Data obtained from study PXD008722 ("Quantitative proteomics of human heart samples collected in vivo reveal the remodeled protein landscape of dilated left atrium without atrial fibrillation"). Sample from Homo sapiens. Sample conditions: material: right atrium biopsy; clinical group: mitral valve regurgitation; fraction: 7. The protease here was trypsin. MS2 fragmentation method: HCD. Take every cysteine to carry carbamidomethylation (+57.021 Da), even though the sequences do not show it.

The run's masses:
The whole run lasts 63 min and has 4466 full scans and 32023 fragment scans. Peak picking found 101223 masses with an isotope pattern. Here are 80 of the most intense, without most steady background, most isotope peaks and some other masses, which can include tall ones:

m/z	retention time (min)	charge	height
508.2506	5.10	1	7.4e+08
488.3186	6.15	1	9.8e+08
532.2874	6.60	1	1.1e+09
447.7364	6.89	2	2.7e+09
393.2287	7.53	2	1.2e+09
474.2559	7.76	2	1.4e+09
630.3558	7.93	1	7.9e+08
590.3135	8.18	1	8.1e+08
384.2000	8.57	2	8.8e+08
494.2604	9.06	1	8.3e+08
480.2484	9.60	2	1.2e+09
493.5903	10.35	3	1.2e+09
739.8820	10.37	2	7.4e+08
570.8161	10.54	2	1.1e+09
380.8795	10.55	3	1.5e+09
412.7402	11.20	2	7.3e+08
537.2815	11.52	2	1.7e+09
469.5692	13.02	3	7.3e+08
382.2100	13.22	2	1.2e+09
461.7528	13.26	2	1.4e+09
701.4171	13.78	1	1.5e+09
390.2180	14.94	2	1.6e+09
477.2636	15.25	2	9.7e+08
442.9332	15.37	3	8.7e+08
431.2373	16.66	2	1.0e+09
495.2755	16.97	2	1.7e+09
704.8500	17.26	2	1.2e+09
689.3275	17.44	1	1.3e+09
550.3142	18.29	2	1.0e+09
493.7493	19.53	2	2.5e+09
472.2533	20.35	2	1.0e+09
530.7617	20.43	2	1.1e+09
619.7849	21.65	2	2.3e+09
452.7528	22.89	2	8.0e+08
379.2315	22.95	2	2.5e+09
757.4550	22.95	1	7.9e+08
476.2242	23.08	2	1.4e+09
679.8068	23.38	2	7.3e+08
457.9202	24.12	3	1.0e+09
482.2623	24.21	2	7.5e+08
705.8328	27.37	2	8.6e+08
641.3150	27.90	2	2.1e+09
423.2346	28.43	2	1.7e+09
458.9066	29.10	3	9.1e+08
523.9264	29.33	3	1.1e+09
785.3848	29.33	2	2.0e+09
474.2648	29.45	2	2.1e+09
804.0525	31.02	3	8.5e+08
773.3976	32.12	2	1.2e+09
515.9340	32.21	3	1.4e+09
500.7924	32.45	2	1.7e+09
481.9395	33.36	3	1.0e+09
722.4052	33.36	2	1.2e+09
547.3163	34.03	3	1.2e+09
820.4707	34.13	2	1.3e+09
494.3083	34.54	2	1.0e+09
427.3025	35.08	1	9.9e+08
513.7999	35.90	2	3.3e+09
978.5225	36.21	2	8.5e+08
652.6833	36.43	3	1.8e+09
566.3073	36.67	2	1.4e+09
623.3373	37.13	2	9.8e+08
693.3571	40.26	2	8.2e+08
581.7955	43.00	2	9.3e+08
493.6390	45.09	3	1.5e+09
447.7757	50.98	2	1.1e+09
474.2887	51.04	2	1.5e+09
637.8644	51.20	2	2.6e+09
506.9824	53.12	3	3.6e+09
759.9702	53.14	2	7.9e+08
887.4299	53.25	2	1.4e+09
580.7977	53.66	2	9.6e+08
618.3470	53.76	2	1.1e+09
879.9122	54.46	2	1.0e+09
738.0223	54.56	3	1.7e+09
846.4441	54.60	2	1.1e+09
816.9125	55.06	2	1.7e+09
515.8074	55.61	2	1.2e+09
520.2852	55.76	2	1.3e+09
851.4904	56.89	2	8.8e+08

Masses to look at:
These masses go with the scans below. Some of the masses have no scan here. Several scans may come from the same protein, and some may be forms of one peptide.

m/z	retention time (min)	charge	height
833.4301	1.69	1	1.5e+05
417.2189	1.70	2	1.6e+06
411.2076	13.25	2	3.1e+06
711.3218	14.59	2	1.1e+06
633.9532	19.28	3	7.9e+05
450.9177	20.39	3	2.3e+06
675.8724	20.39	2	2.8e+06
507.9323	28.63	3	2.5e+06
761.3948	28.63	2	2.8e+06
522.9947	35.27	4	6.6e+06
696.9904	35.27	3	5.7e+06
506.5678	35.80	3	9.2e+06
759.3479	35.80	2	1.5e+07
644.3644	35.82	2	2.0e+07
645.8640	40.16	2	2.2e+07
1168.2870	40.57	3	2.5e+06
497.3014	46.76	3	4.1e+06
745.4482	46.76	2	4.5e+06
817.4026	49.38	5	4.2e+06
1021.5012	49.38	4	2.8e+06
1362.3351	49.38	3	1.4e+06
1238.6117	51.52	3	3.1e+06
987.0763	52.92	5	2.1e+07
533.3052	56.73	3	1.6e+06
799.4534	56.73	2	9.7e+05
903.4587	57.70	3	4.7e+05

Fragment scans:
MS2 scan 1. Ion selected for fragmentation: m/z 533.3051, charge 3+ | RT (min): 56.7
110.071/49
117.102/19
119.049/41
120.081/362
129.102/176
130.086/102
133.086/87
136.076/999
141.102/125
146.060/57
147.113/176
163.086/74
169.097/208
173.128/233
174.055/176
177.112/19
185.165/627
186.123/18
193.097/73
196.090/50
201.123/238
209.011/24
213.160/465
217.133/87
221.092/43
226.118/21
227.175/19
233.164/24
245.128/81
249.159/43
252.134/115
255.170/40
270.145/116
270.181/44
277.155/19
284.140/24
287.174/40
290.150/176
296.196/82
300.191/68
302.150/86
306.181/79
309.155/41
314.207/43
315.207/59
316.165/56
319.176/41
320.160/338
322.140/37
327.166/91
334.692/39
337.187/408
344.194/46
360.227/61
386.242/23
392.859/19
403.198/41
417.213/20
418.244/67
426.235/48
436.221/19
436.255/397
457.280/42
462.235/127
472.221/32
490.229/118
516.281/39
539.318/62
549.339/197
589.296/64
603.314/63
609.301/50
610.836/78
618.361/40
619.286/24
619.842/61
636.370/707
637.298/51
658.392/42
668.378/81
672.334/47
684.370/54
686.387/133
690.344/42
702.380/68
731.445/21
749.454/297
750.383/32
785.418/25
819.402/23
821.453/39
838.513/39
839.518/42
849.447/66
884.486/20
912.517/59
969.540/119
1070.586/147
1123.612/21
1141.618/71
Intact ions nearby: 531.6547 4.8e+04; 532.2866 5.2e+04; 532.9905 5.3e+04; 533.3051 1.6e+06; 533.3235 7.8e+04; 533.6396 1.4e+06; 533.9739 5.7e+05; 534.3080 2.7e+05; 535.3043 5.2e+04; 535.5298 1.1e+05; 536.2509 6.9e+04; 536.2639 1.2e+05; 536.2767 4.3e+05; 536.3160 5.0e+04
Candidates:
1. VLFPATGYLSIVW(kyn)K | 90%
Source protein: Fatty acid synthase (FASN, P49327)
Peak identities:
| m/z | ion |
|---|---|
| 136.076 | Y immonium |
| 636.370 | y(5) |
| 185.165 | a(2) |
| 213.160 | b(2) |
| 337.187 | y(2) |
| 436.255 | y(3) |
| 120.081 | F immonium |
| 320.160 | y(2)-17 |
| 749.454 | y(6) |
| 201.123 | internal LS |
| 173.128 | internal LS-28 |
| 169.097 | y(2)^2 |
| 549.339 | y(4) |
| 147.113 | y(1) |
| 129.102 | y(1)-18 |
| 290.150 | internal VW(kyn) |
| 1070.586 | y(9) |
| 686.387 | b(7) |
| 969.540 | y(8) |
| 490.229 | internal PATGY |
| 270.145 | internal PAT |
| 252.134 | internal PAT-18 |
| 130.086 | y(1)-17 |
| 327.166 | internal PATG |
| 217.133 | internal FP-28 |
| 296.196 | internal LSI-18 |
| 668.378 | b(7)-18 |
| 245.128 | internal FP |
| 610.836 | y(11)-18^2 |
| 193.097 | internal GY-28 |
| 1141.618 | y(10) |
| 300.191 | internal SIV |
| 418.244 | y(3)-18 |
| 849.447 | b(8) |
| 603.314 | internal PATGYL |
| 360.227 | b(3) |
| 619.842 | y(11)^2 |
| 912.517 | y(7) |
| 316.165 | internal FPA |
| 684.370 | y(12)-18^2 |
| 221.092 | internal GY |
| 249.159 | internal YL-28 |
| 314.207 | internal LSI |
| 658.392 | a(7) |
| 457.280 | b(4) |
| 319.176 | y(2)-18 |
| 618.361 | y(5)-18 |
| 821.453 | a(8) |
| 322.140 | internal TGY |
| 1123.612 | y(10)-18 |
| 731.445 | y(6)-18 |
| 417.213 | internal FPAT |
| 277.155 | internal YL |

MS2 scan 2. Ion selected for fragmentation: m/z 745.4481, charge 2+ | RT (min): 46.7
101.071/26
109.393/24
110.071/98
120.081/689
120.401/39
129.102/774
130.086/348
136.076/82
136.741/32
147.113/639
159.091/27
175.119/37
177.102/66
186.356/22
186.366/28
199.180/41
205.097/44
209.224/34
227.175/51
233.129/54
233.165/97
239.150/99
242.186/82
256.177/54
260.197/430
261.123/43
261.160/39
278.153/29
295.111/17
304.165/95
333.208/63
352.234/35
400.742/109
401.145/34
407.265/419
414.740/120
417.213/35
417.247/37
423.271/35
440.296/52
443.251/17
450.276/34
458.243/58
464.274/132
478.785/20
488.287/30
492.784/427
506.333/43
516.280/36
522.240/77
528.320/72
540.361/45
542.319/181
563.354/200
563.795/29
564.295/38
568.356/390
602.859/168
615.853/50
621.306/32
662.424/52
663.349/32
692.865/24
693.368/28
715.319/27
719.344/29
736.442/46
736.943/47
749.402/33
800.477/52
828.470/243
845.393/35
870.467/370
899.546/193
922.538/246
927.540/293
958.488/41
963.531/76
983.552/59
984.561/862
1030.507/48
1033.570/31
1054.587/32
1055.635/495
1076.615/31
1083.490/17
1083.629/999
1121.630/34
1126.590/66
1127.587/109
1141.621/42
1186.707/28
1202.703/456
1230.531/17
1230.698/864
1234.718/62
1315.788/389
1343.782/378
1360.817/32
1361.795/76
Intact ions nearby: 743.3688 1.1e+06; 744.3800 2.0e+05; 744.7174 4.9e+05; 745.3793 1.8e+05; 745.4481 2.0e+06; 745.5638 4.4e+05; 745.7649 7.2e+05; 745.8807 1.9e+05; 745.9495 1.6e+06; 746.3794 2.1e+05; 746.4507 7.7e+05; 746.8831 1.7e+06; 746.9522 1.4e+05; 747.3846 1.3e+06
Candidates:
1. VRLAQPYVGVFLK | 99%
Source protein: Lon protease homolog, mitochondrial (LONP1, P36776)
Peak identities:
| m/z | ion |
|---|---|
| 1083.629 | b(10) |
| 1230.698 | b(11) |
| 984.561 | b(9) |
| 129.102 | y(1)-18 |
| 120.081 | F immonium |
| 147.113 | y(1) |
| 1055.635 | a(10) |
| 1202.703 | a(11) |
| 260.197 | y(2) |
| 492.784 | b(9)^2 |
| 407.265 | y(3) |
| 568.356 | b(5) |
| 1315.788 | a(12) |
| 1343.782 | b(12) |
| 130.086 | y(1)-17 |
| 927.540 | b(8) |
| 922.538 | y(8) |
| 828.470 | b(7) |
| 563.354 | y(5) |
| 899.546 | a(8) |
| 542.319 | b(10)^2 |
| 464.274 | b(8)^2 |
| 414.740 | b(7)^2 |
| 239.150 | b(2)-17 |
| 233.165 | internal FL-28 |
| 304.165 | internal GVF |
| 242.186 | y(2)-18 |
| 136.076 | Y immonium |
| 333.208 | b(6)^2 |
| 1234.718 | y(11) |
| 233.129 | internal PY-28 |
| 256.177 | b(2) |
| 800.477 | a(7) |
| 440.296 | b(4) |
| 662.424 | y(6) |
| 615.853 | b(11)^2 |
| 736.943 | precursor-18^2 13C |
| 736.442 | precursor-18^2 |
| 540.361 | a(5) |
| 261.123 | internal PY |
| 506.333 | y(4) |
| 261.160 | internal FL |
| 417.247 | internal GVFL |
| 516.280 | internal PYVGV |
| 417.213 | internal PYVG |
| 352.234 | b(3)-17 |
| 423.271 | b(4)-17 |
| 1121.630 | y(10) |
| 663.349 | internal PYVGVF |
| 1033.570 | y(9)-17 |
| 101.071 | Q immonium |

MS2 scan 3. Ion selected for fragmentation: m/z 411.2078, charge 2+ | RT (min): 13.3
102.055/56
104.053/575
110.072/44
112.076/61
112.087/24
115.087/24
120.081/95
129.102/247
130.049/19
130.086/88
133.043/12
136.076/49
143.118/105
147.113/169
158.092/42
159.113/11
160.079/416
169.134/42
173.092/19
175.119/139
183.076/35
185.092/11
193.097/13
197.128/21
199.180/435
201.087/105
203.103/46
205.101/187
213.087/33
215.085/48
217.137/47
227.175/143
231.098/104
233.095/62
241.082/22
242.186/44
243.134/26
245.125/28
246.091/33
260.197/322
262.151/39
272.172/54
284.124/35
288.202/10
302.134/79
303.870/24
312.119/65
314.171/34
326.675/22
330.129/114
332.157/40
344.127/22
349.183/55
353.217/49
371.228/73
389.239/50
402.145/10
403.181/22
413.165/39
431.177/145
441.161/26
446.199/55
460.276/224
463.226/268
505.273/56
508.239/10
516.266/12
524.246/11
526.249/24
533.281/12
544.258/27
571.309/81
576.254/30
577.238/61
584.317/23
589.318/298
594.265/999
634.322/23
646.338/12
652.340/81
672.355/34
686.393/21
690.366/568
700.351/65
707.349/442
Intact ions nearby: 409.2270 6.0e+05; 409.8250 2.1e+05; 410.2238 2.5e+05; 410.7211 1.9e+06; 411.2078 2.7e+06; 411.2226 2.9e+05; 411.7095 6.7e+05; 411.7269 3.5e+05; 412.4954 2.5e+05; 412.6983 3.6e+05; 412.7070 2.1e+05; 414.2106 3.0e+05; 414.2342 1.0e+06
Candidates:
1. MTEAELK | 99%
Source protein: D-aspartate oxidase (DDO, Q99489)
Peak identities:
| m/z | ion |
|---|---|
| 104.053 | M immonium |
| 690.366 | y(6) |
| 260.197 | y(2) |
| 589.318 | y(5) |
| 129.102 | y(1)-18 |
| 460.276 | y(4) |
| 205.101 | a(2) |
| 147.113 | y(1) |
| 431.177 | internal TEAE |
| 330.129 | internal EAE |
| 130.086 | y(1)-17 |
| 571.309 | y(5)-18 |
| 302.134 | internal TEA |
| 371.228 | y(3)-18 |
| 312.119 | internal EAE-18 |
| 233.095 | b(2) |
| 102.055 | E immonium |
| 389.239 | y(3) |
| 215.085 | b(2)-18 |
| 242.186 | y(2)-18 |
| 284.124 | internal TEA-18 |
| 672.355 | y(6)-18 |
| 314.171 | internal AEL |
| 344.127 | b(3)-18 |
Likely co-fragmented peptide: ILMNSSR [z=2] - y(1) 175.119, b(2) 227.175, y(2) 262.151, y(3) 349.183, y(4) 463.226, y(5) 594.265, y(6) 707.349

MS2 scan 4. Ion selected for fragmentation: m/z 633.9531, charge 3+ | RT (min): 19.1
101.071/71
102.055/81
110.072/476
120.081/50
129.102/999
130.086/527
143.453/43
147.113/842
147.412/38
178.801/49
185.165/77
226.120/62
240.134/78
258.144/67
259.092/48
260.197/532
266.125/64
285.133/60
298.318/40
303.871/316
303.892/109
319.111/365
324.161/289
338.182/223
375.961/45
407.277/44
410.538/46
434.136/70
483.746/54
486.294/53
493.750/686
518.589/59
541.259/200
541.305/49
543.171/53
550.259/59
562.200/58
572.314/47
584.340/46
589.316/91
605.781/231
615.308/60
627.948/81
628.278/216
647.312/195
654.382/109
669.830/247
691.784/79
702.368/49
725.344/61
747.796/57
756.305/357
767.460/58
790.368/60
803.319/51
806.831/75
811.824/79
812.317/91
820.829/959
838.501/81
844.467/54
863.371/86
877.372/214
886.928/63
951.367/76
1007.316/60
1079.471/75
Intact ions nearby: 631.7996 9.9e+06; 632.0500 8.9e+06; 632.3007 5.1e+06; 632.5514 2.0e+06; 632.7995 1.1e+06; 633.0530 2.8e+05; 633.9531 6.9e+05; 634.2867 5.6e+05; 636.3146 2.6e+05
Candidates: not identified

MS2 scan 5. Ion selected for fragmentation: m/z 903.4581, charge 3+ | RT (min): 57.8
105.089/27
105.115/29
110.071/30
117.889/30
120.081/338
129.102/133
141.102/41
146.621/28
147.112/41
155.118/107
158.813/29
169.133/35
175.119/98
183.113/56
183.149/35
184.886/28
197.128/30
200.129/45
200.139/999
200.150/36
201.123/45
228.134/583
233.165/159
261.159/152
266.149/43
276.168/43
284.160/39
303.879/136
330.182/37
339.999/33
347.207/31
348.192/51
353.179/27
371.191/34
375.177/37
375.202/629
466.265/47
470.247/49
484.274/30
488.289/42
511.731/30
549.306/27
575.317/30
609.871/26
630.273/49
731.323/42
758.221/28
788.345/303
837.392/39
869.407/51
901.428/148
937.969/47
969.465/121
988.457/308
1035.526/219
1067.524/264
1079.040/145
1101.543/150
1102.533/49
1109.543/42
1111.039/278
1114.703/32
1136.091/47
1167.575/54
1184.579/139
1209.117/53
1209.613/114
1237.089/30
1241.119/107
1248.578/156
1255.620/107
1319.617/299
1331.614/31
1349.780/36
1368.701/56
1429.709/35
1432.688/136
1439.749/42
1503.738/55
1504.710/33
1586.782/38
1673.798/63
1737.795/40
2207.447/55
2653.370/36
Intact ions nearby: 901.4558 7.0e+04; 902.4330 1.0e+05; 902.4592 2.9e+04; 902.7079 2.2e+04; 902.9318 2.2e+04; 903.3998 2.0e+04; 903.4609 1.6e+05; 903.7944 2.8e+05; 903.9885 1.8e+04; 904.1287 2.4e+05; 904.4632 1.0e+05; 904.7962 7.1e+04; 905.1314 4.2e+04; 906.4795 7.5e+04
Candidates:
1. NIFISPVSISM(ox)ALAM(ox)LSLGTCGHTR | 99%
Source protein: Corticosteroid-binding globulin (SERPINA6, P08185)
Peak identities:
| m/z | ion |
|---|---|
| 200.139 | a(2) |
| 375.202 | b(3) |
| 228.134 | b(2) |
| 120.081 | F immonium |
| 988.457 | y(9) |
| 788.345 | y(7) |
| 1319.617 | y(12) |
| 1111.039 | y(21)^2 |
| 1067.524 | y(20)^2 |
| 1035.526 | y(20)-64^2 |
| 233.165 | internal IF-28 |
| 1248.578 | y(11) |
| 261.159 | internal IF |
| 1101.543 | y(10) |
| 901.428 | y(8) |
| 1079.040 | y(21)-64^2 |
| 1184.579 | y(11)-64 |
| 1432.688 | y(13) |
| 969.465 | y(18)^2 |
| 1209.613 | y(23)-64^2 13C |
| 1255.620 | y(12)-64 |
| 1241.119 | y(23)^2 |
| 175.119 | y(1) |
| 1673.798 | y(16)-64 |
| 183.113 | internal IS-18 |
| 1368.701 | y(13)-64 |
| 1503.738 | y(14) |
| 1167.575 | y(22)^2 |
| 1209.117 | y(23)-64^2 |
| 348.192 | internal FIS |
| 869.407 | y(16)^2 |
| 470.247 | y(4) |
| 1102.533 | y(21)-17^2 |
| 630.273 | y(5) |
| 201.123 | internal IS |
| 276.168 | y(2) |
| 266.149 | internal SPV-18 |
| 488.289 | b(4) |
| 731.323 | y(6) |
| 1737.795 | y(16) |
| 284.160 | internal SPV |
| 1586.782 | y(15)-64 |
| 330.182 | internal FIS-18 |
| 169.133 | internal PV-28 |
| 371.191 | internal SPVS |
| 347.207 | a(3) |
| 197.128 | internal PV |
| 110.071 | H immonium |
| 484.274 | internal PVSIS |
| 575.317 | b(5) |

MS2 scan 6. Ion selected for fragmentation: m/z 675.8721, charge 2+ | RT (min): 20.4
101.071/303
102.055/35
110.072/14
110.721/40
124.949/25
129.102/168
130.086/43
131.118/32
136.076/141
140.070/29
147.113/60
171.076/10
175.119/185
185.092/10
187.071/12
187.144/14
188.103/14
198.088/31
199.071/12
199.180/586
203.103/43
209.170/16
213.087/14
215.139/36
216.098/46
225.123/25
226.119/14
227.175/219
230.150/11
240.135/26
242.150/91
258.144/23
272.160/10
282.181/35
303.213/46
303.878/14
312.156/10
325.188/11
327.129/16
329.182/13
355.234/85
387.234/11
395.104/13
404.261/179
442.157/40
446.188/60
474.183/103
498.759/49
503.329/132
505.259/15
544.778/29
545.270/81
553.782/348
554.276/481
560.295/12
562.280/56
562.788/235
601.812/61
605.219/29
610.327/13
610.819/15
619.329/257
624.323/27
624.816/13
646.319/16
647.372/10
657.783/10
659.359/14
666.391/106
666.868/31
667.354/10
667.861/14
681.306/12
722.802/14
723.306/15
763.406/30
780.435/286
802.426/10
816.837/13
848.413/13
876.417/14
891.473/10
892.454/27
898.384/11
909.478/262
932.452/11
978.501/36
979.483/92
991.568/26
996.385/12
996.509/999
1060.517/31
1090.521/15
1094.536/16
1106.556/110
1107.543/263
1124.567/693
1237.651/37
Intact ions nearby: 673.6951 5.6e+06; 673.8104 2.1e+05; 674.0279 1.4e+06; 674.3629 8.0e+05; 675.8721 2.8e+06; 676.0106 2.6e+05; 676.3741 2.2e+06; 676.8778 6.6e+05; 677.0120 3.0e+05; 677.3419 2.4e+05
Candidates:
1. LLQSENYVTKR | 99%
Source protein: Calcium-binding protein 39-like (CAB39L, Q9H9S4)
Peak identities:
| m/z | ion |
|---|---|
| 996.509 | y(8) |
| 1124.567 | y(9) |
| 199.180 | a(2) |
| 554.276 | b(5)-17 |
| 553.782 | y(9)-18^2 |
| 101.071 | Q immonium |
| 780.435 | y(6) |
| 1107.543 | y(9)-17 |
| 909.478 | y(7) |
| 619.329 | y(10)^2 |
| 562.788 | y(9)^2 |
| 227.175 | b(2) |
| 175.119 | y(1) |
| 404.261 | y(3) |
| 136.076 | Y immonium |
| 503.329 | y(4) |
| 1106.556 | y(9)-18 |
| 666.391 | y(5) |
| 979.483 | y(8)-17 |
| 242.150 | internal LQ |
| 355.234 | b(3) |
| 498.759 | y(8)^2 |
| 216.098 | internal QS |
| 303.213 | y(2) |
| 1237.651 | y(10) |
| 978.501 | y(8)-18 |
| 102.055 | E immonium |
| 198.088 | internal QS-18 |
| 666.868 | precursor-18^2 |
| 763.406 | y(6)-17 |
| 892.454 | y(7)-17 |
| 610.819 | y(10)-17^2 |
| 188.103 | internal QS-28 |
| 667.861 | precursor-17^2 13C |
| 848.413 | b(7) |
| 329.182 | internal LQS |
| 610.327 | y(10)-18^2 |
| 387.234 | y(3)-17 |
| 325.188 | y(5)-17^2 |
| 230.150 | internal TK |
| 667.354 | precursor-17^2 |
| 891.473 | y(7)-18 |

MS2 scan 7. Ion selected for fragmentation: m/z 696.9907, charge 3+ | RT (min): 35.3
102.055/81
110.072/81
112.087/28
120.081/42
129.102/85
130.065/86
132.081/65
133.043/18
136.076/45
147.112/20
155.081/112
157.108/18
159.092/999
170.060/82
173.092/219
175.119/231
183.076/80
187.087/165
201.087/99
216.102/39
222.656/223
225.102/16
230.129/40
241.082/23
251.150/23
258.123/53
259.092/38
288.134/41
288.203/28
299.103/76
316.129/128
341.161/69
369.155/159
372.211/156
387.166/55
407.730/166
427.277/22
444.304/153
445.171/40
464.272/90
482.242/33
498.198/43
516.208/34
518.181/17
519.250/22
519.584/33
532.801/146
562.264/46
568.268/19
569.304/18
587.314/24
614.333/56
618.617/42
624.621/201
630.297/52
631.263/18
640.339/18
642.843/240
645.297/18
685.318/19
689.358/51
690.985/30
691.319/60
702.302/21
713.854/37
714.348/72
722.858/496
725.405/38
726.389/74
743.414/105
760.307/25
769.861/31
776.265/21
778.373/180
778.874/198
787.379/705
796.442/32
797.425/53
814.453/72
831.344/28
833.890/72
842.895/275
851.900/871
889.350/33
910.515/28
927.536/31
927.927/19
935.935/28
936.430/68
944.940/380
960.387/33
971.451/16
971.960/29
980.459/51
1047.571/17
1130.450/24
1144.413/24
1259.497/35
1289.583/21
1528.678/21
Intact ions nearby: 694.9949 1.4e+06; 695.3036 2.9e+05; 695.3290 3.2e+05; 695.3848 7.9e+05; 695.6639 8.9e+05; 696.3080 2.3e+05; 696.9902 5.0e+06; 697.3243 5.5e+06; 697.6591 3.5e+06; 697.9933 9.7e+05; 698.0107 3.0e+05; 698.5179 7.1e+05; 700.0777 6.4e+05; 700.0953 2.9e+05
Candidates:
1. EAWEECGYHLAPSDLRR | 99%
Source protein: Uridine diphosphate glucose pyrophosphatase NUDT14 (NUDT14, O95848)
Peak identities:
| m/z | ion |
|---|---|
| 159.092 | W immonium |
| 851.900 | y(14)^2 |
| 787.379 | y(13)^2 |
| 722.858 | y(12)^2 |
| 944.940 | y(15)^2 |
| 842.895 | y(14)-18^2 |
| 642.843 | y(11)^2 |
| 175.119 | y(1) |
| 222.656 | y(3)^2 |
| 173.092 | a(2) |
| 778.874 | y(13)-17^2 |
| 778.373 | y(13)-18^2 |
| 407.730 | y(7)^2 |
| 369.155 | b(3)-18 |
| 372.211 | y(6)^2 |
| 444.304 | y(3) |
| 532.801 | y(9)^2 |
| 316.129 | internal WE |
| 743.414 | y(6) |
| 201.087 | b(2) |
| 464.272 | y(8)^2 |
| 102.055 | a(1) |
| 110.072 | H immonium |
| 183.076 | b(2)-18 |
| 726.389 | y(6)-17 |
| 814.453 | y(7) |
| 714.348 | y(12)-17^2 |
| 936.430 | y(15)-17^2 |
| 691.319 | precursor-17^3 |
| 614.333 | y(10)^2 |
| 387.166 | b(3) |
| 797.425 | y(7)-17 |
| 258.123 | internal AW |
| 630.297 | y(15)^3 |
| 980.459 | y(16)^2 |
| 136.076 | Y immonium |
| 498.198 | b(4)-18 |
| 288.134 | internal WE-28 |
| 230.129 | internal AW-28 |
| 445.171 | internal WEE |
| 725.405 | y(6)-18 |
| 259.092 | internal EE |
| 713.854 | y(12)-18^2 |
| 516.208 | b(4) |
| 796.442 | y(7)-18 |
| 927.536 | y(8) |
| 690.985 | precursor-18^3 |
| 971.960 | y(16)-18^2 13C |
| 910.515 | y(8)-17 |
| 935.935 | y(15)-18^2 |
| 112.087 | R-17 immonium |
| 1144.413 | b(9)-18 |
| 251.150 | internal HL |
| 241.082 | internal EE-18 |
| 427.277 | y(3)-17 |
| 568.268 | y(14)^3 |
| 157.108 | y(1)-18 |
| 569.304 | internal PSDLR |
| 133.043 | C(cam) immonium |
| 1047.571 | y(9)-17 |
| 518.181 | internal CGYH |
| 971.451 | y(16)-18^2 |

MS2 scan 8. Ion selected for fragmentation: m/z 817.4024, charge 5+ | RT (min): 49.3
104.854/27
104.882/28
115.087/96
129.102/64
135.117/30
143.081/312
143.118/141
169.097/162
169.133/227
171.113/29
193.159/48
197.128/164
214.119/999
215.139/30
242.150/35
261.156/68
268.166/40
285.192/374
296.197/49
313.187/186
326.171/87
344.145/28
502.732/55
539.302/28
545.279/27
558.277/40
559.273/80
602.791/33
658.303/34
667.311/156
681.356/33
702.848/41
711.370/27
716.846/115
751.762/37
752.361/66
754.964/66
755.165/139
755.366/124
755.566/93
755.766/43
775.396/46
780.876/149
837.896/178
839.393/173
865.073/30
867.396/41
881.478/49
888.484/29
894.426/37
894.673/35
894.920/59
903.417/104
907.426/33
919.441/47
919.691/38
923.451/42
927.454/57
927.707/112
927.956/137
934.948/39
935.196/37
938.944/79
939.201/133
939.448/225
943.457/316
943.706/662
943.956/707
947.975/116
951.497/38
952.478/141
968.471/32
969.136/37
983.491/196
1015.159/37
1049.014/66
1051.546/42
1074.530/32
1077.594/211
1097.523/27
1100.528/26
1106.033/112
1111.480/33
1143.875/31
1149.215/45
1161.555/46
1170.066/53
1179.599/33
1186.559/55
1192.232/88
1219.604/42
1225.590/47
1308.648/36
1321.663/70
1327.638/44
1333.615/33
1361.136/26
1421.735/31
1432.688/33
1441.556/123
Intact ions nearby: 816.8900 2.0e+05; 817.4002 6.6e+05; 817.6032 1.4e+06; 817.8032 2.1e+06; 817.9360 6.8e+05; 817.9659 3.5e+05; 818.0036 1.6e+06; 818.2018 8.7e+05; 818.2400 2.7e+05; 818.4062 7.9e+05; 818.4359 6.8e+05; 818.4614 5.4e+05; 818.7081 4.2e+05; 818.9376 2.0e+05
Candidates:
1. AAAVPVEFQEHHLSEVQNMASEEKLEQVLSSM(ox)KENK | 99%
Source protein: Isocitrate dehydrogenase [NAD] subunit beta, mitochondrial (IDH3B, O43837)
Peak identities:
| m/z | ion |
|---|---|
| 214.119 | b(3) |
| 285.192 | a(4) |
| 143.081 | b(2) |
| 983.491 | y(17)^2 |
| 313.187 | b(4) |
| 839.393 | y(7) |
| 952.478 | y(8) |
| 927.956 | b(17)-18^2 |
| 947.975 | y(16)^2 |
| 1106.033 | y(19)^2 |
| 115.087 | a(2) |
| 1192.232 | y(30)^3 |
| 326.171 | internal PVE |
| 261.156 | y(2) |
| 752.361 | y(6) |
| 1049.014 | y(18)^2 |
| 129.102 | y(1)-18 |
| 1170.066 | y(20)^2 |
| 296.197 | internal VPV |
| 775.396 | y(7)-64 |
| 1149.215 | y(29)^3 |
| 1327.638 | y(23)^2 |
| 1219.604 | y(21)^2 |
| 1051.546 | y(9) |
| 268.166 | internal AVP |
| 951.497 | y(17)-64^2 |
| 1308.648 | y(11) |
| 242.150 | internal AAV |
| 1421.735 | y(12) |
| 888.484 | y(8)-64 |
| 711.370 | y(12)^2 |
| 1097.523 | y(19)-17^2 |
Likely co-fragmented peptide: LTVEDPVTVEYITR [z=2] - b(2) 215.139, b(5) 558.277, y(5) 681.356, y(7) 881.478, y(9) 1077.594, y(11) 1321.663

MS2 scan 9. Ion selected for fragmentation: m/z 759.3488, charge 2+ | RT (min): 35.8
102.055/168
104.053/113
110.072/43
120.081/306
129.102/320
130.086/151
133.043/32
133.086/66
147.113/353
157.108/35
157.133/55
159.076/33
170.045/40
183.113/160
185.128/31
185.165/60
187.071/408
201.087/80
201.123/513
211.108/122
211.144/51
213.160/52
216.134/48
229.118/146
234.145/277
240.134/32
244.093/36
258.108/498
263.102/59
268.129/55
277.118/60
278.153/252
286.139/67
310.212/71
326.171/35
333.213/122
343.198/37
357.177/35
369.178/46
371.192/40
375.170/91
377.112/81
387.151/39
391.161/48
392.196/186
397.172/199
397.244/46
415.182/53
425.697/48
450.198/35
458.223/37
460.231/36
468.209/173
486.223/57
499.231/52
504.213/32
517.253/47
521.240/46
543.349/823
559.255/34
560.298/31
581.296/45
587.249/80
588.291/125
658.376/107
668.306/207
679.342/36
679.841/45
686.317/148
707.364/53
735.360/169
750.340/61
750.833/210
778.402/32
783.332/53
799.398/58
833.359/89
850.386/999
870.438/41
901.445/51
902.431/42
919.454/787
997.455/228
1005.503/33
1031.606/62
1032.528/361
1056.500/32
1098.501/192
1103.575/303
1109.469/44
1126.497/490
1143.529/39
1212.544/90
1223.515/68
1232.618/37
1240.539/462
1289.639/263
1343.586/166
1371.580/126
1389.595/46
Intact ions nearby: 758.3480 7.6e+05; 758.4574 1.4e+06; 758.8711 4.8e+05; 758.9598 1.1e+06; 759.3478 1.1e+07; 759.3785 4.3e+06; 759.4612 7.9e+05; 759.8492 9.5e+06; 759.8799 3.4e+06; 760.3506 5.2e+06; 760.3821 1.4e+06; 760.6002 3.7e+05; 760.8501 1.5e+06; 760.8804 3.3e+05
Candidates:
1. RMAGTAFDFENMK | 99%
Source protein: Rab GDP dissociation inhibitor alpha (GDI1, P31150)
Peak identities:
| m/z | ion |
|---|---|
| 850.386 | b(8) |
| 1126.497 | b(10) |
| 1240.539 | b(11) |
| 147.113 | y(1) |
| 129.102 | y(1)-18 |
| 120.081 | F immonium |
| 278.153 | y(2) |
| 997.455 | b(9) |
| 750.833 | precursor-17^2 |
| 668.306 | y(5) |
| 1098.501 | a(10) |
| 392.196 | y(3) |
| 735.360 | b(7) |
| 102.055 | E immonium |
| 1343.586 | y(12)-18 |
| 130.086 | y(1)-17 |
| 1371.580 | b(12) |
| 588.291 | b(6) |
| 104.053 | M immonium |
| 375.170 | y(3)-17 |
| 1212.544 | y(11)-18 |
| 833.359 | b(8)-17 |
| 1223.515 | b(11)-17 |
| 286.139 | b(6)-17^2 |
| 750.340 | precursor-18^2 |
| 783.332 | y(6) |
| 707.364 | a(7) |
| 499.231 | b(9)^2 |
| 391.161 | internal FEN |
| 425.697 | b(8)^2 |
| 517.253 | b(5) |
| 521.240 | y(4) |
| 1109.469 | b(10)-17 |
| 504.213 | y(4)-17 |
| 560.298 | a(6) |
Likely co-fragmented peptide: EVGEAICTDPLVSK [z=2] - b(2) 229.118, y(2) 234.145, y(3) 333.213, b(4) 415.182, b(5) 486.223, y(5) 543.349, y(6) 658.376, y(8) 919.454, y(10) 1103.575, y(11) 1232.618, y(12) 1289.639

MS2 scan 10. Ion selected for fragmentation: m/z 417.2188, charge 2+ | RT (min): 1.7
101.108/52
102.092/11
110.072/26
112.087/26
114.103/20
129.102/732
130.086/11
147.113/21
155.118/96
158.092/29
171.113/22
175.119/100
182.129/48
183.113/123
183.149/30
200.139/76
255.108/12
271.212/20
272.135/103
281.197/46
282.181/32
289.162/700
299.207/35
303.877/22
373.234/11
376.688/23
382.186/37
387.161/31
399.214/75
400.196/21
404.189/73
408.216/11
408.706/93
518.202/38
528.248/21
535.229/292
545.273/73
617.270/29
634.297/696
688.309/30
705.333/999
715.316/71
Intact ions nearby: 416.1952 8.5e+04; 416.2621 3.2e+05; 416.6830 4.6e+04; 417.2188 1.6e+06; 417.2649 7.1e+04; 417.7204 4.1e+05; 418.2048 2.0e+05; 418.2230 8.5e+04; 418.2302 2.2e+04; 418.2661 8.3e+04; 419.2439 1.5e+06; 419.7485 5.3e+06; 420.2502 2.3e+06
Candidates:
1. KAVMDNR | 99%
Source protein: Deubiquitinating protein VCPIP1 (VCPIP1, Q96JH7)
Peak identities:
| m/z | ion |
|---|---|
| 705.333 | y(6) |
| 289.162 | y(2) |
| 634.297 | y(5) |
| 535.229 | y(4) |
| 183.113 | b(2)-17 |
| 272.135 | y(2)-17 |
| 175.119 | y(1) |
| 408.706 | precursor-17^2 |
| 200.139 | b(2) |
| 404.189 | y(3) |
| 545.273 | b(5) |
| 101.108 | a(1) |
| 182.129 | b(2)-18 |
| 281.197 | b(3)-18 |
| 518.202 | y(4)-17 |
| 299.207 | b(3) |
| 282.181 | b(3)-17 |
| 387.161 | y(3)-17 |
| 688.309 | y(6)-17 |
| 617.270 | y(5)-17 |
| 158.092 | y(1)-17 |
| 112.087 | R-17 immonium |
| 171.113 | internal AV |
| 528.248 | b(5)-17 |
| 271.212 | a(3) |
| 408.216 | precursor-18^2 |

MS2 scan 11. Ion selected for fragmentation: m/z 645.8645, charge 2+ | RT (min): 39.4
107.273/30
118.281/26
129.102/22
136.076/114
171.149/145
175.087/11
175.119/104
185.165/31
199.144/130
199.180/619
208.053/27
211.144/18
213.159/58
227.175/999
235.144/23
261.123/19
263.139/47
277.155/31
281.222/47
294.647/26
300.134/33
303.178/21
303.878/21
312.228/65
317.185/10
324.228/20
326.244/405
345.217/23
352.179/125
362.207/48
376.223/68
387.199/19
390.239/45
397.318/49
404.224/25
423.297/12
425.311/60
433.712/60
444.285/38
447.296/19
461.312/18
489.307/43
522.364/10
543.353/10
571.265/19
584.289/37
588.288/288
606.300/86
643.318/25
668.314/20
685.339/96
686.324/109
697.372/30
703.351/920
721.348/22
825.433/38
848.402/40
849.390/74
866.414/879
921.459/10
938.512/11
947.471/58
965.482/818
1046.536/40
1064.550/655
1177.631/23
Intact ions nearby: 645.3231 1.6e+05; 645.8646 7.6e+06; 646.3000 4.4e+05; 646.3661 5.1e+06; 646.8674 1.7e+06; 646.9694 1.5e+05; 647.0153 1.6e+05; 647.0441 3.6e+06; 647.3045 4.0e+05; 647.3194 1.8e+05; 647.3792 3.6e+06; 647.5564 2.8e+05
Candidates:
1. LLVHQRMHTR | 25%
2. none of these | 75%
Source protein: Zinc finger protein 268 (ZNF268, Q14587), if the peptide is right
Peak identities:
| m/z | ion |
|---|---|
| 227.175 | b(2) |
| 965.482 | y(7) |
| 1064.550 | y(8) |
| 199.180 | a(2) |
| 326.244 | b(3) |
| 175.119 | y(1) |
| 213.159 | internal LV |
| 947.471 | y(7)-18 |
| 1046.536 | y(8)-18 |
| 185.165 | internal LV-28 |
| 1177.631 | y(9) |

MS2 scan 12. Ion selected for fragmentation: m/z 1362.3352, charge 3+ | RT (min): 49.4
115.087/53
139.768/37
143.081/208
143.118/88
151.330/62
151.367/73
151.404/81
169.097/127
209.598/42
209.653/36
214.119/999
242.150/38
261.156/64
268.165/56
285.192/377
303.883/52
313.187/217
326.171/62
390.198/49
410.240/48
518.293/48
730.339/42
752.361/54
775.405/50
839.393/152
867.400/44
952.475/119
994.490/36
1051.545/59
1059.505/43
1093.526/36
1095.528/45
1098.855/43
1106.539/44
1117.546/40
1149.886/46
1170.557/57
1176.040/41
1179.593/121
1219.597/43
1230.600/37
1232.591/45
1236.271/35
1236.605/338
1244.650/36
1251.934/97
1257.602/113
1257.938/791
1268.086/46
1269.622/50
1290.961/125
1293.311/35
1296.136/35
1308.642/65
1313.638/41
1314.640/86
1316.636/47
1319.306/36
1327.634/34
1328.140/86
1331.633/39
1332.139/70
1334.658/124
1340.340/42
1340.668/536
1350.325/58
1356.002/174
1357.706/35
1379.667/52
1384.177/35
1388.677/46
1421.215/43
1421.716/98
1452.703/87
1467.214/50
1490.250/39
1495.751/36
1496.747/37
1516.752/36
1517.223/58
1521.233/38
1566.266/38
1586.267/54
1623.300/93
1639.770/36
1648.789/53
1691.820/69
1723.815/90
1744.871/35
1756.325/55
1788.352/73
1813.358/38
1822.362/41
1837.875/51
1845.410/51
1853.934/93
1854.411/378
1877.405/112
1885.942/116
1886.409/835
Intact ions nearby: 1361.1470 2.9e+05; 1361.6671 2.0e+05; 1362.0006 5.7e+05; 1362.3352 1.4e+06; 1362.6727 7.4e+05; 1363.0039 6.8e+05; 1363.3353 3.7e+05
Candidates:
1. AAAVPVEFQEHHLSEVQNMASEEKLEQVLSSM(ox)KENK with an M+2 precursor | 55%
2. AAAVPVEFQEHHLSEVQN(deam)MASEEKLEQVLSSM(ox)KENK with an M+1 precursor | 35%
3. AAAVPVEFQEHHLSEVQ(deam)NMASEEKLEQVLSSM(ox)KENK with an M+1 precursor | 5%
Either deamidation, or the instrument picked a heavier isotope.
Source protein: Isocitrate dehydrogenase [NAD] subunit beta, mitochondrial (IDH3B, O43837)
Peak identities (first sequence):
| m/z | ion |
|---|---|
| 214.119 | b(3) |
| 285.192 | a(4) |
| 313.187 | b(4) |
| 143.081 | b(2) |
| 839.393 | y(7) |
| 952.475 | y(8) |
| 1877.405 | y(32)-17^2 |
| 1452.703 | b(26)^2 |
| 1328.140 | y(23)^2 13C |
| 1332.139 | b(24)^2 13C |
| 1308.642 | y(11) |
| 261.156 | y(2) |
| 326.171 | internal PVE |
| 1051.545 | y(9) |
| 268.165 | internal AVP |
| 752.361 | y(6) |
| 115.087 | a(2) |
| 1379.667 | b(25)-17^2 |
| 390.198 | y(3) |
| 410.240 | b(5) |
| 518.293 | y(4) |
| 1316.636 | b(12) |
| 1059.505 | b(19)^2 |
| 1219.597 | y(21)^2 |
| 730.339 | internal PVEFQE |
| 1331.633 | b(24)^2 |
| 1521.233 | y(26)^2 |
| 1566.266 | b(28)^2 |
| 242.150 | internal AAV |
| 1244.650 | y(11)-64 |
| 1516.752 | b(14) |
| 1384.177 | y(24)^2 |
| 1744.871 | b(16) |
| 1327.634 | y(23)^2 |

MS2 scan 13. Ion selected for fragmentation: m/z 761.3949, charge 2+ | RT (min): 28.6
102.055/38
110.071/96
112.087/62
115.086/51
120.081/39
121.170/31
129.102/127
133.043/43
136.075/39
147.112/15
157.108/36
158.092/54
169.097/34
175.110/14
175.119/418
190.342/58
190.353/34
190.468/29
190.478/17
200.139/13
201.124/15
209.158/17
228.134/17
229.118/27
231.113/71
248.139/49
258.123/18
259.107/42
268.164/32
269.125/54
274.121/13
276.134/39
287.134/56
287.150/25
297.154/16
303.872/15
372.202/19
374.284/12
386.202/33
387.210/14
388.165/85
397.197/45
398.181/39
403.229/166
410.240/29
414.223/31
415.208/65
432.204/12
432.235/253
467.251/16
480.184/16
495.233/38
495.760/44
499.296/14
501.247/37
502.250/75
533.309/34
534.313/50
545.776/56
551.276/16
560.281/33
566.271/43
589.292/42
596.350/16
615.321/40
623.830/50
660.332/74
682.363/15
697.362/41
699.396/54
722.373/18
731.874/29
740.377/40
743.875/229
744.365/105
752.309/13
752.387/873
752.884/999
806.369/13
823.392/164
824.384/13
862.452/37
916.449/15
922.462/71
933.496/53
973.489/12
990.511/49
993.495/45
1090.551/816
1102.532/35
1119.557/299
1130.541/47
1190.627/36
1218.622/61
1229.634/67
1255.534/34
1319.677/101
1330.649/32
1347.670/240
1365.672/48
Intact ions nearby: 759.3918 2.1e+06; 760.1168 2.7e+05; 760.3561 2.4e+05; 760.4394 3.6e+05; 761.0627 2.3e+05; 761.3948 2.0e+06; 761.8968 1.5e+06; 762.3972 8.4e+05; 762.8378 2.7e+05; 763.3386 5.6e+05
Candidates:
1. QFRPAVYAGEVER | 99%
Source protein: Uridine diphosphate glucose pyrophosphatase NUDT14 (NUDT14, O95848)
Peak identities:
| m/z | ion |
|---|---|
| 752.884 | precursor-17^2 |
| 752.387 | precursor-18^2 |
| 1090.551 | y(10) |
| 175.119 | y(1) |
| 1119.557 | b(10) |
| 432.235 | b(3) |
| 1347.670 | b(12) |
| 403.229 | y(3) |
| 823.392 | y(7) |
| 1319.677 | a(12) |
| 660.332 | y(6) |
| 922.462 | y(8) |
| 1229.634 | y(11)-17 |
| 415.208 | b(3)-17 |
| 112.087 | R-17 immonium |
| 1218.622 | b(11) |
| 287.134 | y(2)-17 |
| 545.776 | y(10)^2 |
| 158.092 | y(1)-17 |
| 699.396 | b(6) |
| 933.496 | b(8) |
| 623.830 | y(11)^2 |
| 248.139 | a(2) |
| 990.511 | b(9) |
| 993.495 | y(9) |
| 495.760 | b(9)^2 |
| 259.107 | b(2)-17 |
| 589.292 | y(5) |
| 697.362 | y(12)^2 |
| 615.321 | y(11)-17^2 |
| 136.075 | Y immonium |
| 120.081 | F immonium |
| 276.134 | b(2) |
| 102.055 | E immonium |
| 862.452 | b(7) |
| 1190.627 | a(11) |
| 157.108 | y(1)-18 |
| 1102.532 | b(10)-17 |
| 169.097 | internal PA |
| 386.202 | y(3)-17 |
| 560.281 | b(10)^2 |
| 268.164 | internal PAV |
| 1330.649 | b(12)-17 |
| 414.223 | b(3)-18 |
| 229.118 | internal EV |
| 258.123 | b(2)-18 |
| 551.276 | b(10)-18^2 |
| 467.251 | b(8)^2 |
| 201.124 | internal EV-28 |
| 682.363 | b(6)-17 |
| 806.369 | y(7)-17 |
| 973.489 | b(9)-17 |

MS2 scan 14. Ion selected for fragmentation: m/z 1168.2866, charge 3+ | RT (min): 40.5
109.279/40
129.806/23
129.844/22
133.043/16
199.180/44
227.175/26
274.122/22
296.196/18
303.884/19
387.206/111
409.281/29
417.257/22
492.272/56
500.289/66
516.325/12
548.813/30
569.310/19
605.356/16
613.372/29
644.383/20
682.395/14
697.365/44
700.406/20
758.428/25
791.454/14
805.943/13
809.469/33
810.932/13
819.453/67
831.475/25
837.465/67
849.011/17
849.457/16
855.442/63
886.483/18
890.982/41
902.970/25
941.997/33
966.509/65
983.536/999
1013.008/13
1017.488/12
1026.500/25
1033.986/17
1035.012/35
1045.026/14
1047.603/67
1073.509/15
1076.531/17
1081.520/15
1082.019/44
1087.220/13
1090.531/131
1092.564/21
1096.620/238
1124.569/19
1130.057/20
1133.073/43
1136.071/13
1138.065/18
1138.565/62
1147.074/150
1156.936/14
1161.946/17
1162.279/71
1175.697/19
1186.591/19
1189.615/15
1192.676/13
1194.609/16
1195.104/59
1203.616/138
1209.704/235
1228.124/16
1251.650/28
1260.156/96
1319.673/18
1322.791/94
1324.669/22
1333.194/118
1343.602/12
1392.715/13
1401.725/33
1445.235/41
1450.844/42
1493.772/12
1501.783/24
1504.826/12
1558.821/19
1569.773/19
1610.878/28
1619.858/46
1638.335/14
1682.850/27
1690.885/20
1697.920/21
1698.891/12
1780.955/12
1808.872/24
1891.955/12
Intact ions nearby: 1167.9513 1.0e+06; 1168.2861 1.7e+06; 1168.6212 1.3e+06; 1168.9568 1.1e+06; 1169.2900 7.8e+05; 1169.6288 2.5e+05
Candidates:
1. IICILSHPIKNTNDANSCQIIIPQNQVNRK with an M+1 precursor | 99%
Source protein: Rab GDP dissociation inhibitor alpha (GDI1, P31150)
Peak identities:
| m/z | ion |
|---|---|
| 983.536 | y(8) |
| 1096.620 | y(9) |
| 1209.704 | y(10) |
| 1147.074 | b(20)^2 |
| 1203.616 | b(21)^2 |
| 1090.531 | b(19)^2 |
| 1333.194 | y(23)^2 |
| 387.206 | b(3) |
| 1260.156 | b(22)^2 |
| 1322.791 | y(11) |
| 1162.279 | precursor-17^3 |
| 819.453 | b(7)-18 |
| 1047.603 | b(9) |
| 837.465 | b(7) |
| 500.289 | b(4) |
| 966.509 | y(8)-17 |
| 1138.565 | b(20)-17^2 |
| 1195.104 | b(21)-17^2 |
| 492.272 | y(8)^2 |
| 1619.858 | b(14) |
| 1082.019 | b(19)-17^2 |
| 199.180 | a(2) |
| 1450.844 | y(12) |
| 1445.235 | y(25)^2 |
| 809.469 | a(7) |
| 941.997 | y(16)^2 |
| 1401.725 | y(24)^2 |
| 548.813 | y(9)^2 |
| 613.372 | b(5) |
| 1610.878 | y(13) |
| 1251.650 | b(22)-17^2 |
| 227.175 | b(2) |
| 758.428 | y(6) |
| 1026.500 | b(18)^2 |
| 902.970 | b(16)^2 |
| 1501.783 | y(26)^2 |
| 1324.669 | y(23)-17^2 |
| 274.122 | internal IC |
| 417.257 | y(3) |
| 1697.920 | y(14) |
| 1092.564 | y(28)^3 |
| 644.383 | y(5) |
| 700.406 | b(6) |
| 1690.885 | b(15) |
| 1175.697 | b(10) |
| 886.483 | y(7) |
| 1138.065 | b(20)-18^2 |
| 1161.946 | precursor-18^3 |
| 1194.609 | b(21)-18^2 |
| 605.356 | y(10)^2 |
| 1228.124 | y(21)^2 |
| 849.457 | y(14)^2 |
| 133.043 | C(cam) immonium |
| 1081.520 | b(19)-18^2 |
| 1638.335 | y(28)^2 |
| 682.395 | b(6)-18 |
| 1192.676 | y(10)-17 |
| 805.943 | y(13)^2 |
| 1392.715 | y(24)-18^2 |
| 1493.772 | b(26)^2 |
| 516.325 | y(4) |
| 1017.488 | b(18)-18^2 |
| 1504.826 | b(13) |
| 1891.955 | b(17) |

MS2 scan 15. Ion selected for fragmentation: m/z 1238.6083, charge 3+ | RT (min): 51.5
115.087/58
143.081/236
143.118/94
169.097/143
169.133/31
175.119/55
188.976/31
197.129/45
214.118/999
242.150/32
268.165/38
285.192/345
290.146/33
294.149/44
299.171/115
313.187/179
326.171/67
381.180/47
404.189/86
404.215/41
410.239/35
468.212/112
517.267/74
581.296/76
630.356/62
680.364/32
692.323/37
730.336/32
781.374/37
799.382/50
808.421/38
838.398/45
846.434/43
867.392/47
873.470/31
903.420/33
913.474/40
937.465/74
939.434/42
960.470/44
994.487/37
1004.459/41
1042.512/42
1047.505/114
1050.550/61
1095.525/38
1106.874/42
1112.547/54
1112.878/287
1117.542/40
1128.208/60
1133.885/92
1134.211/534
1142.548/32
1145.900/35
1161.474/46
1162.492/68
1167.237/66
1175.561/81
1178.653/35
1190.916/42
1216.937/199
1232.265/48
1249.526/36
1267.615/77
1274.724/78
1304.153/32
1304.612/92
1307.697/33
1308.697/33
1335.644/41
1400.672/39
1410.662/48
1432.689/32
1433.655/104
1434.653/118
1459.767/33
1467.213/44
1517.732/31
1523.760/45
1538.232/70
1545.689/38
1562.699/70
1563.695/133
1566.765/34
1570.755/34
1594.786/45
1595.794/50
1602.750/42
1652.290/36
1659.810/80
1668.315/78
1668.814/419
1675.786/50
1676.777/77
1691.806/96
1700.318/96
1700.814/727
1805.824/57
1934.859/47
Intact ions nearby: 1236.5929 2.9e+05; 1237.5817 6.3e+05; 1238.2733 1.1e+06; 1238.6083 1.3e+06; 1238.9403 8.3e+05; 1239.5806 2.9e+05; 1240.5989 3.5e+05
Candidates:
1. AAAVPVEFQEHHLSEVQN(deam)MASEEKLEQVLSSM(ox)K with an M+1 precursor | 65%
2. AAAVPVEFQEHHLSEVQ(deam)NMASEEKLEQVLSSM(ox)K with an M+1 precursor | 20%
Source protein: Isocitrate dehydrogenase [NAD] subunit beta, mitochondrial (IDH3B, O43837)
Peak identities (first sequence):
| m/z | ion |
|---|---|
| 214.118 | b(3) |
| 1700.814 | y(29)^2 |
| 1668.814 | y(29)-64^2 |
| 285.192 | a(4) |
| 143.081 | b(2) |
| 1216.937 | precursor-64^3 |
| 313.187 | b(4) |
| 468.212 | y(4) |
| 1691.806 | y(29)-18^2 |
| 1267.615 | y(22)^2 |
| 581.296 | y(5) |
| 937.465 | y(8) |
| 517.267 | y(9)-17^2 |
| 1538.232 | y(26)^2 |
| 326.171 | internal PVE |
| 1050.550 | y(9) |
| 115.087 | a(2) |
| 1595.794 | y(14) 13C |
| 1232.265 | precursor-18^3 |
| 381.180 | y(3) |
| 1523.760 | y(13) |
| 1594.786 | y(14) |
| 294.149 | y(2) |
| 1042.512 | b(10) |
| 1602.750 | y(27)^2 |
| 404.215 | y(4)-64 |
| 913.474 | b(9) |
| 1400.672 | y(24)^2 |
| 1095.525 | b(20)^2 |
| 268.165 | internal AVP |
| 808.421 | y(7) |
| 994.487 | b(18)^2 |
| 1652.290 | y(28)^2 |
| 410.239 | b(5) |
| 1178.653 | y(10) |
| 1570.755 | y(27)-64^2 |
| 1566.765 | b(28)^2 |
| 1308.697 | y(11) 13C |
| 1307.697 | y(11) |
| 1459.767 | y(13)-64 |
| 1142.548 | y(20)^2 |
| 730.336 | internal PVEFQE |
| 680.364 | y(6) |
| 242.150 | internal AAV |
| 873.470 | y(8)-64 |

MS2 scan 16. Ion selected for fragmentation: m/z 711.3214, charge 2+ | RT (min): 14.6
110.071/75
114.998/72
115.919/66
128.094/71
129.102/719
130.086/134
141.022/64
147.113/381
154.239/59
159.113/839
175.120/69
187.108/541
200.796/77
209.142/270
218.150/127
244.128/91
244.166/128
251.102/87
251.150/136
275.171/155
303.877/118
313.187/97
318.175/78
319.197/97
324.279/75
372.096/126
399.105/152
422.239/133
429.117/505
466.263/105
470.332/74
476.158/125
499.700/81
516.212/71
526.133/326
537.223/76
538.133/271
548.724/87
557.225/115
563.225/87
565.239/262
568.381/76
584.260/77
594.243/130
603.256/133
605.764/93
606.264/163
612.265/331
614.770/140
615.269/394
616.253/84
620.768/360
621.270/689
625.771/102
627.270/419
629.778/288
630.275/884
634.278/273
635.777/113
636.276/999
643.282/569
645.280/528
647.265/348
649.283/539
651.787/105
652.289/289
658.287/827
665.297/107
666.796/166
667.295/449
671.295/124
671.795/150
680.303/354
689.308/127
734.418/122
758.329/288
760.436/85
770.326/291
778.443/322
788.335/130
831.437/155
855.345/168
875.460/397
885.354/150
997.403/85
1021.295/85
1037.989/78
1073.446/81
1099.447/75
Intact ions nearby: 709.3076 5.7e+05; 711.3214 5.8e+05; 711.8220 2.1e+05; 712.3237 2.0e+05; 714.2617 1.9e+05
Candidates: no reliable match

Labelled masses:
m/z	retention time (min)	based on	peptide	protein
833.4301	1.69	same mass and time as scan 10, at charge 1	KAVMDNR	VCPIP1
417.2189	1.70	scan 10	KAVMDNR	VCPIP1
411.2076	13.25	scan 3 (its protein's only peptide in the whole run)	MTEAELK	DDO (rests on one peptide)
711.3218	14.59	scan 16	not assigned	-
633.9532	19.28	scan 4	not assigned	-
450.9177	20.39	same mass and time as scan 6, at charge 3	LLQSENYVTKR	CAB39L
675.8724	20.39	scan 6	LLQSENYVTKR	CAB39L
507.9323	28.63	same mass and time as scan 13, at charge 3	QFRPAVYAGEVER	NUDT14
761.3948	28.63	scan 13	QFRPAVYAGEVER	NUDT14
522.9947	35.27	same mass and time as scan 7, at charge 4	EAWEECGYHLAPSDLRR	NUDT14
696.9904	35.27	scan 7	EAWEECGYHLAPSDLRR	NUDT14
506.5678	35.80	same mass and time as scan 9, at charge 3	RMAGTAFDFENMK	GDI1
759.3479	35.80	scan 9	RMAGTAFDFENMK	GDI1
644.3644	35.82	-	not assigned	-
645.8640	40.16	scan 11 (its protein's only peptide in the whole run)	LLVHQRMHTR (only a guess)	ZNF268, if the peptide is right (rests on one peptide)
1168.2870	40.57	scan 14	IICILSHPIKNTNDANSCQIIIPQNQVNRK with an M+1 precursor	GDI1
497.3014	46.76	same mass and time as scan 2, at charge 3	VRLAQPYVGVFLK	LONP1
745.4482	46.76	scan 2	VRLAQPYVGVFLK	LONP1
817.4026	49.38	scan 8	AAAVPVEFQEHHLSEVQNMASEEKLEQVLSSM(ox)KENK	IDH3B
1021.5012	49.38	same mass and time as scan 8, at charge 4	AAAVPVEFQEHHLSEVQNMASEEKLEQVLSSM(ox)KENK	IDH3B
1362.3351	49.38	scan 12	AAAVPVEFQEHHLSEVQNMASEEKLEQVLSSM(ox)KENK with an M+2 precursor (uncertain)	IDH3B
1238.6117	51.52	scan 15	AAAVPVEFQEHHLSEVQN(deam)MASEEKLEQVLSSM(ox)K with an M+1 precursor (uncertain)	IDH3B
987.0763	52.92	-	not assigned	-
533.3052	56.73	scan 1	VLFPATGYLSIVW(kyn)K	FASN
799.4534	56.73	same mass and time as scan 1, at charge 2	VLFPATGYLSIVW(kyn)K	FASN
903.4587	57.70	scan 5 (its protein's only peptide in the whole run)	NIFISPVSISM(ox)ALAM(ox)LSLGTCGHTR	SERPINA6 (rests on one peptide)

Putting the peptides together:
- Scans 7 and 13: 2 peptides of Uridine diphosphate glucose pyrophosphatase NUDT14 (NUDT14, O95848). These scans cover residues 60-72 and 122-138 of its 222 residues.
- Scans 8, 12 and 15: 2 peptides of Isocitrate dehydrogenase [NAD] subunit beta, mitochondrial (IDH3B, O43837). These scans cover residues 73-108 of its 385 residues.
- Scans 9 and 14: 2 peptides of Rab GDP dissociation inhibitor alpha (GDI1, P31150). These scans cover residues 300-329 and 423-435 of its 447 residues.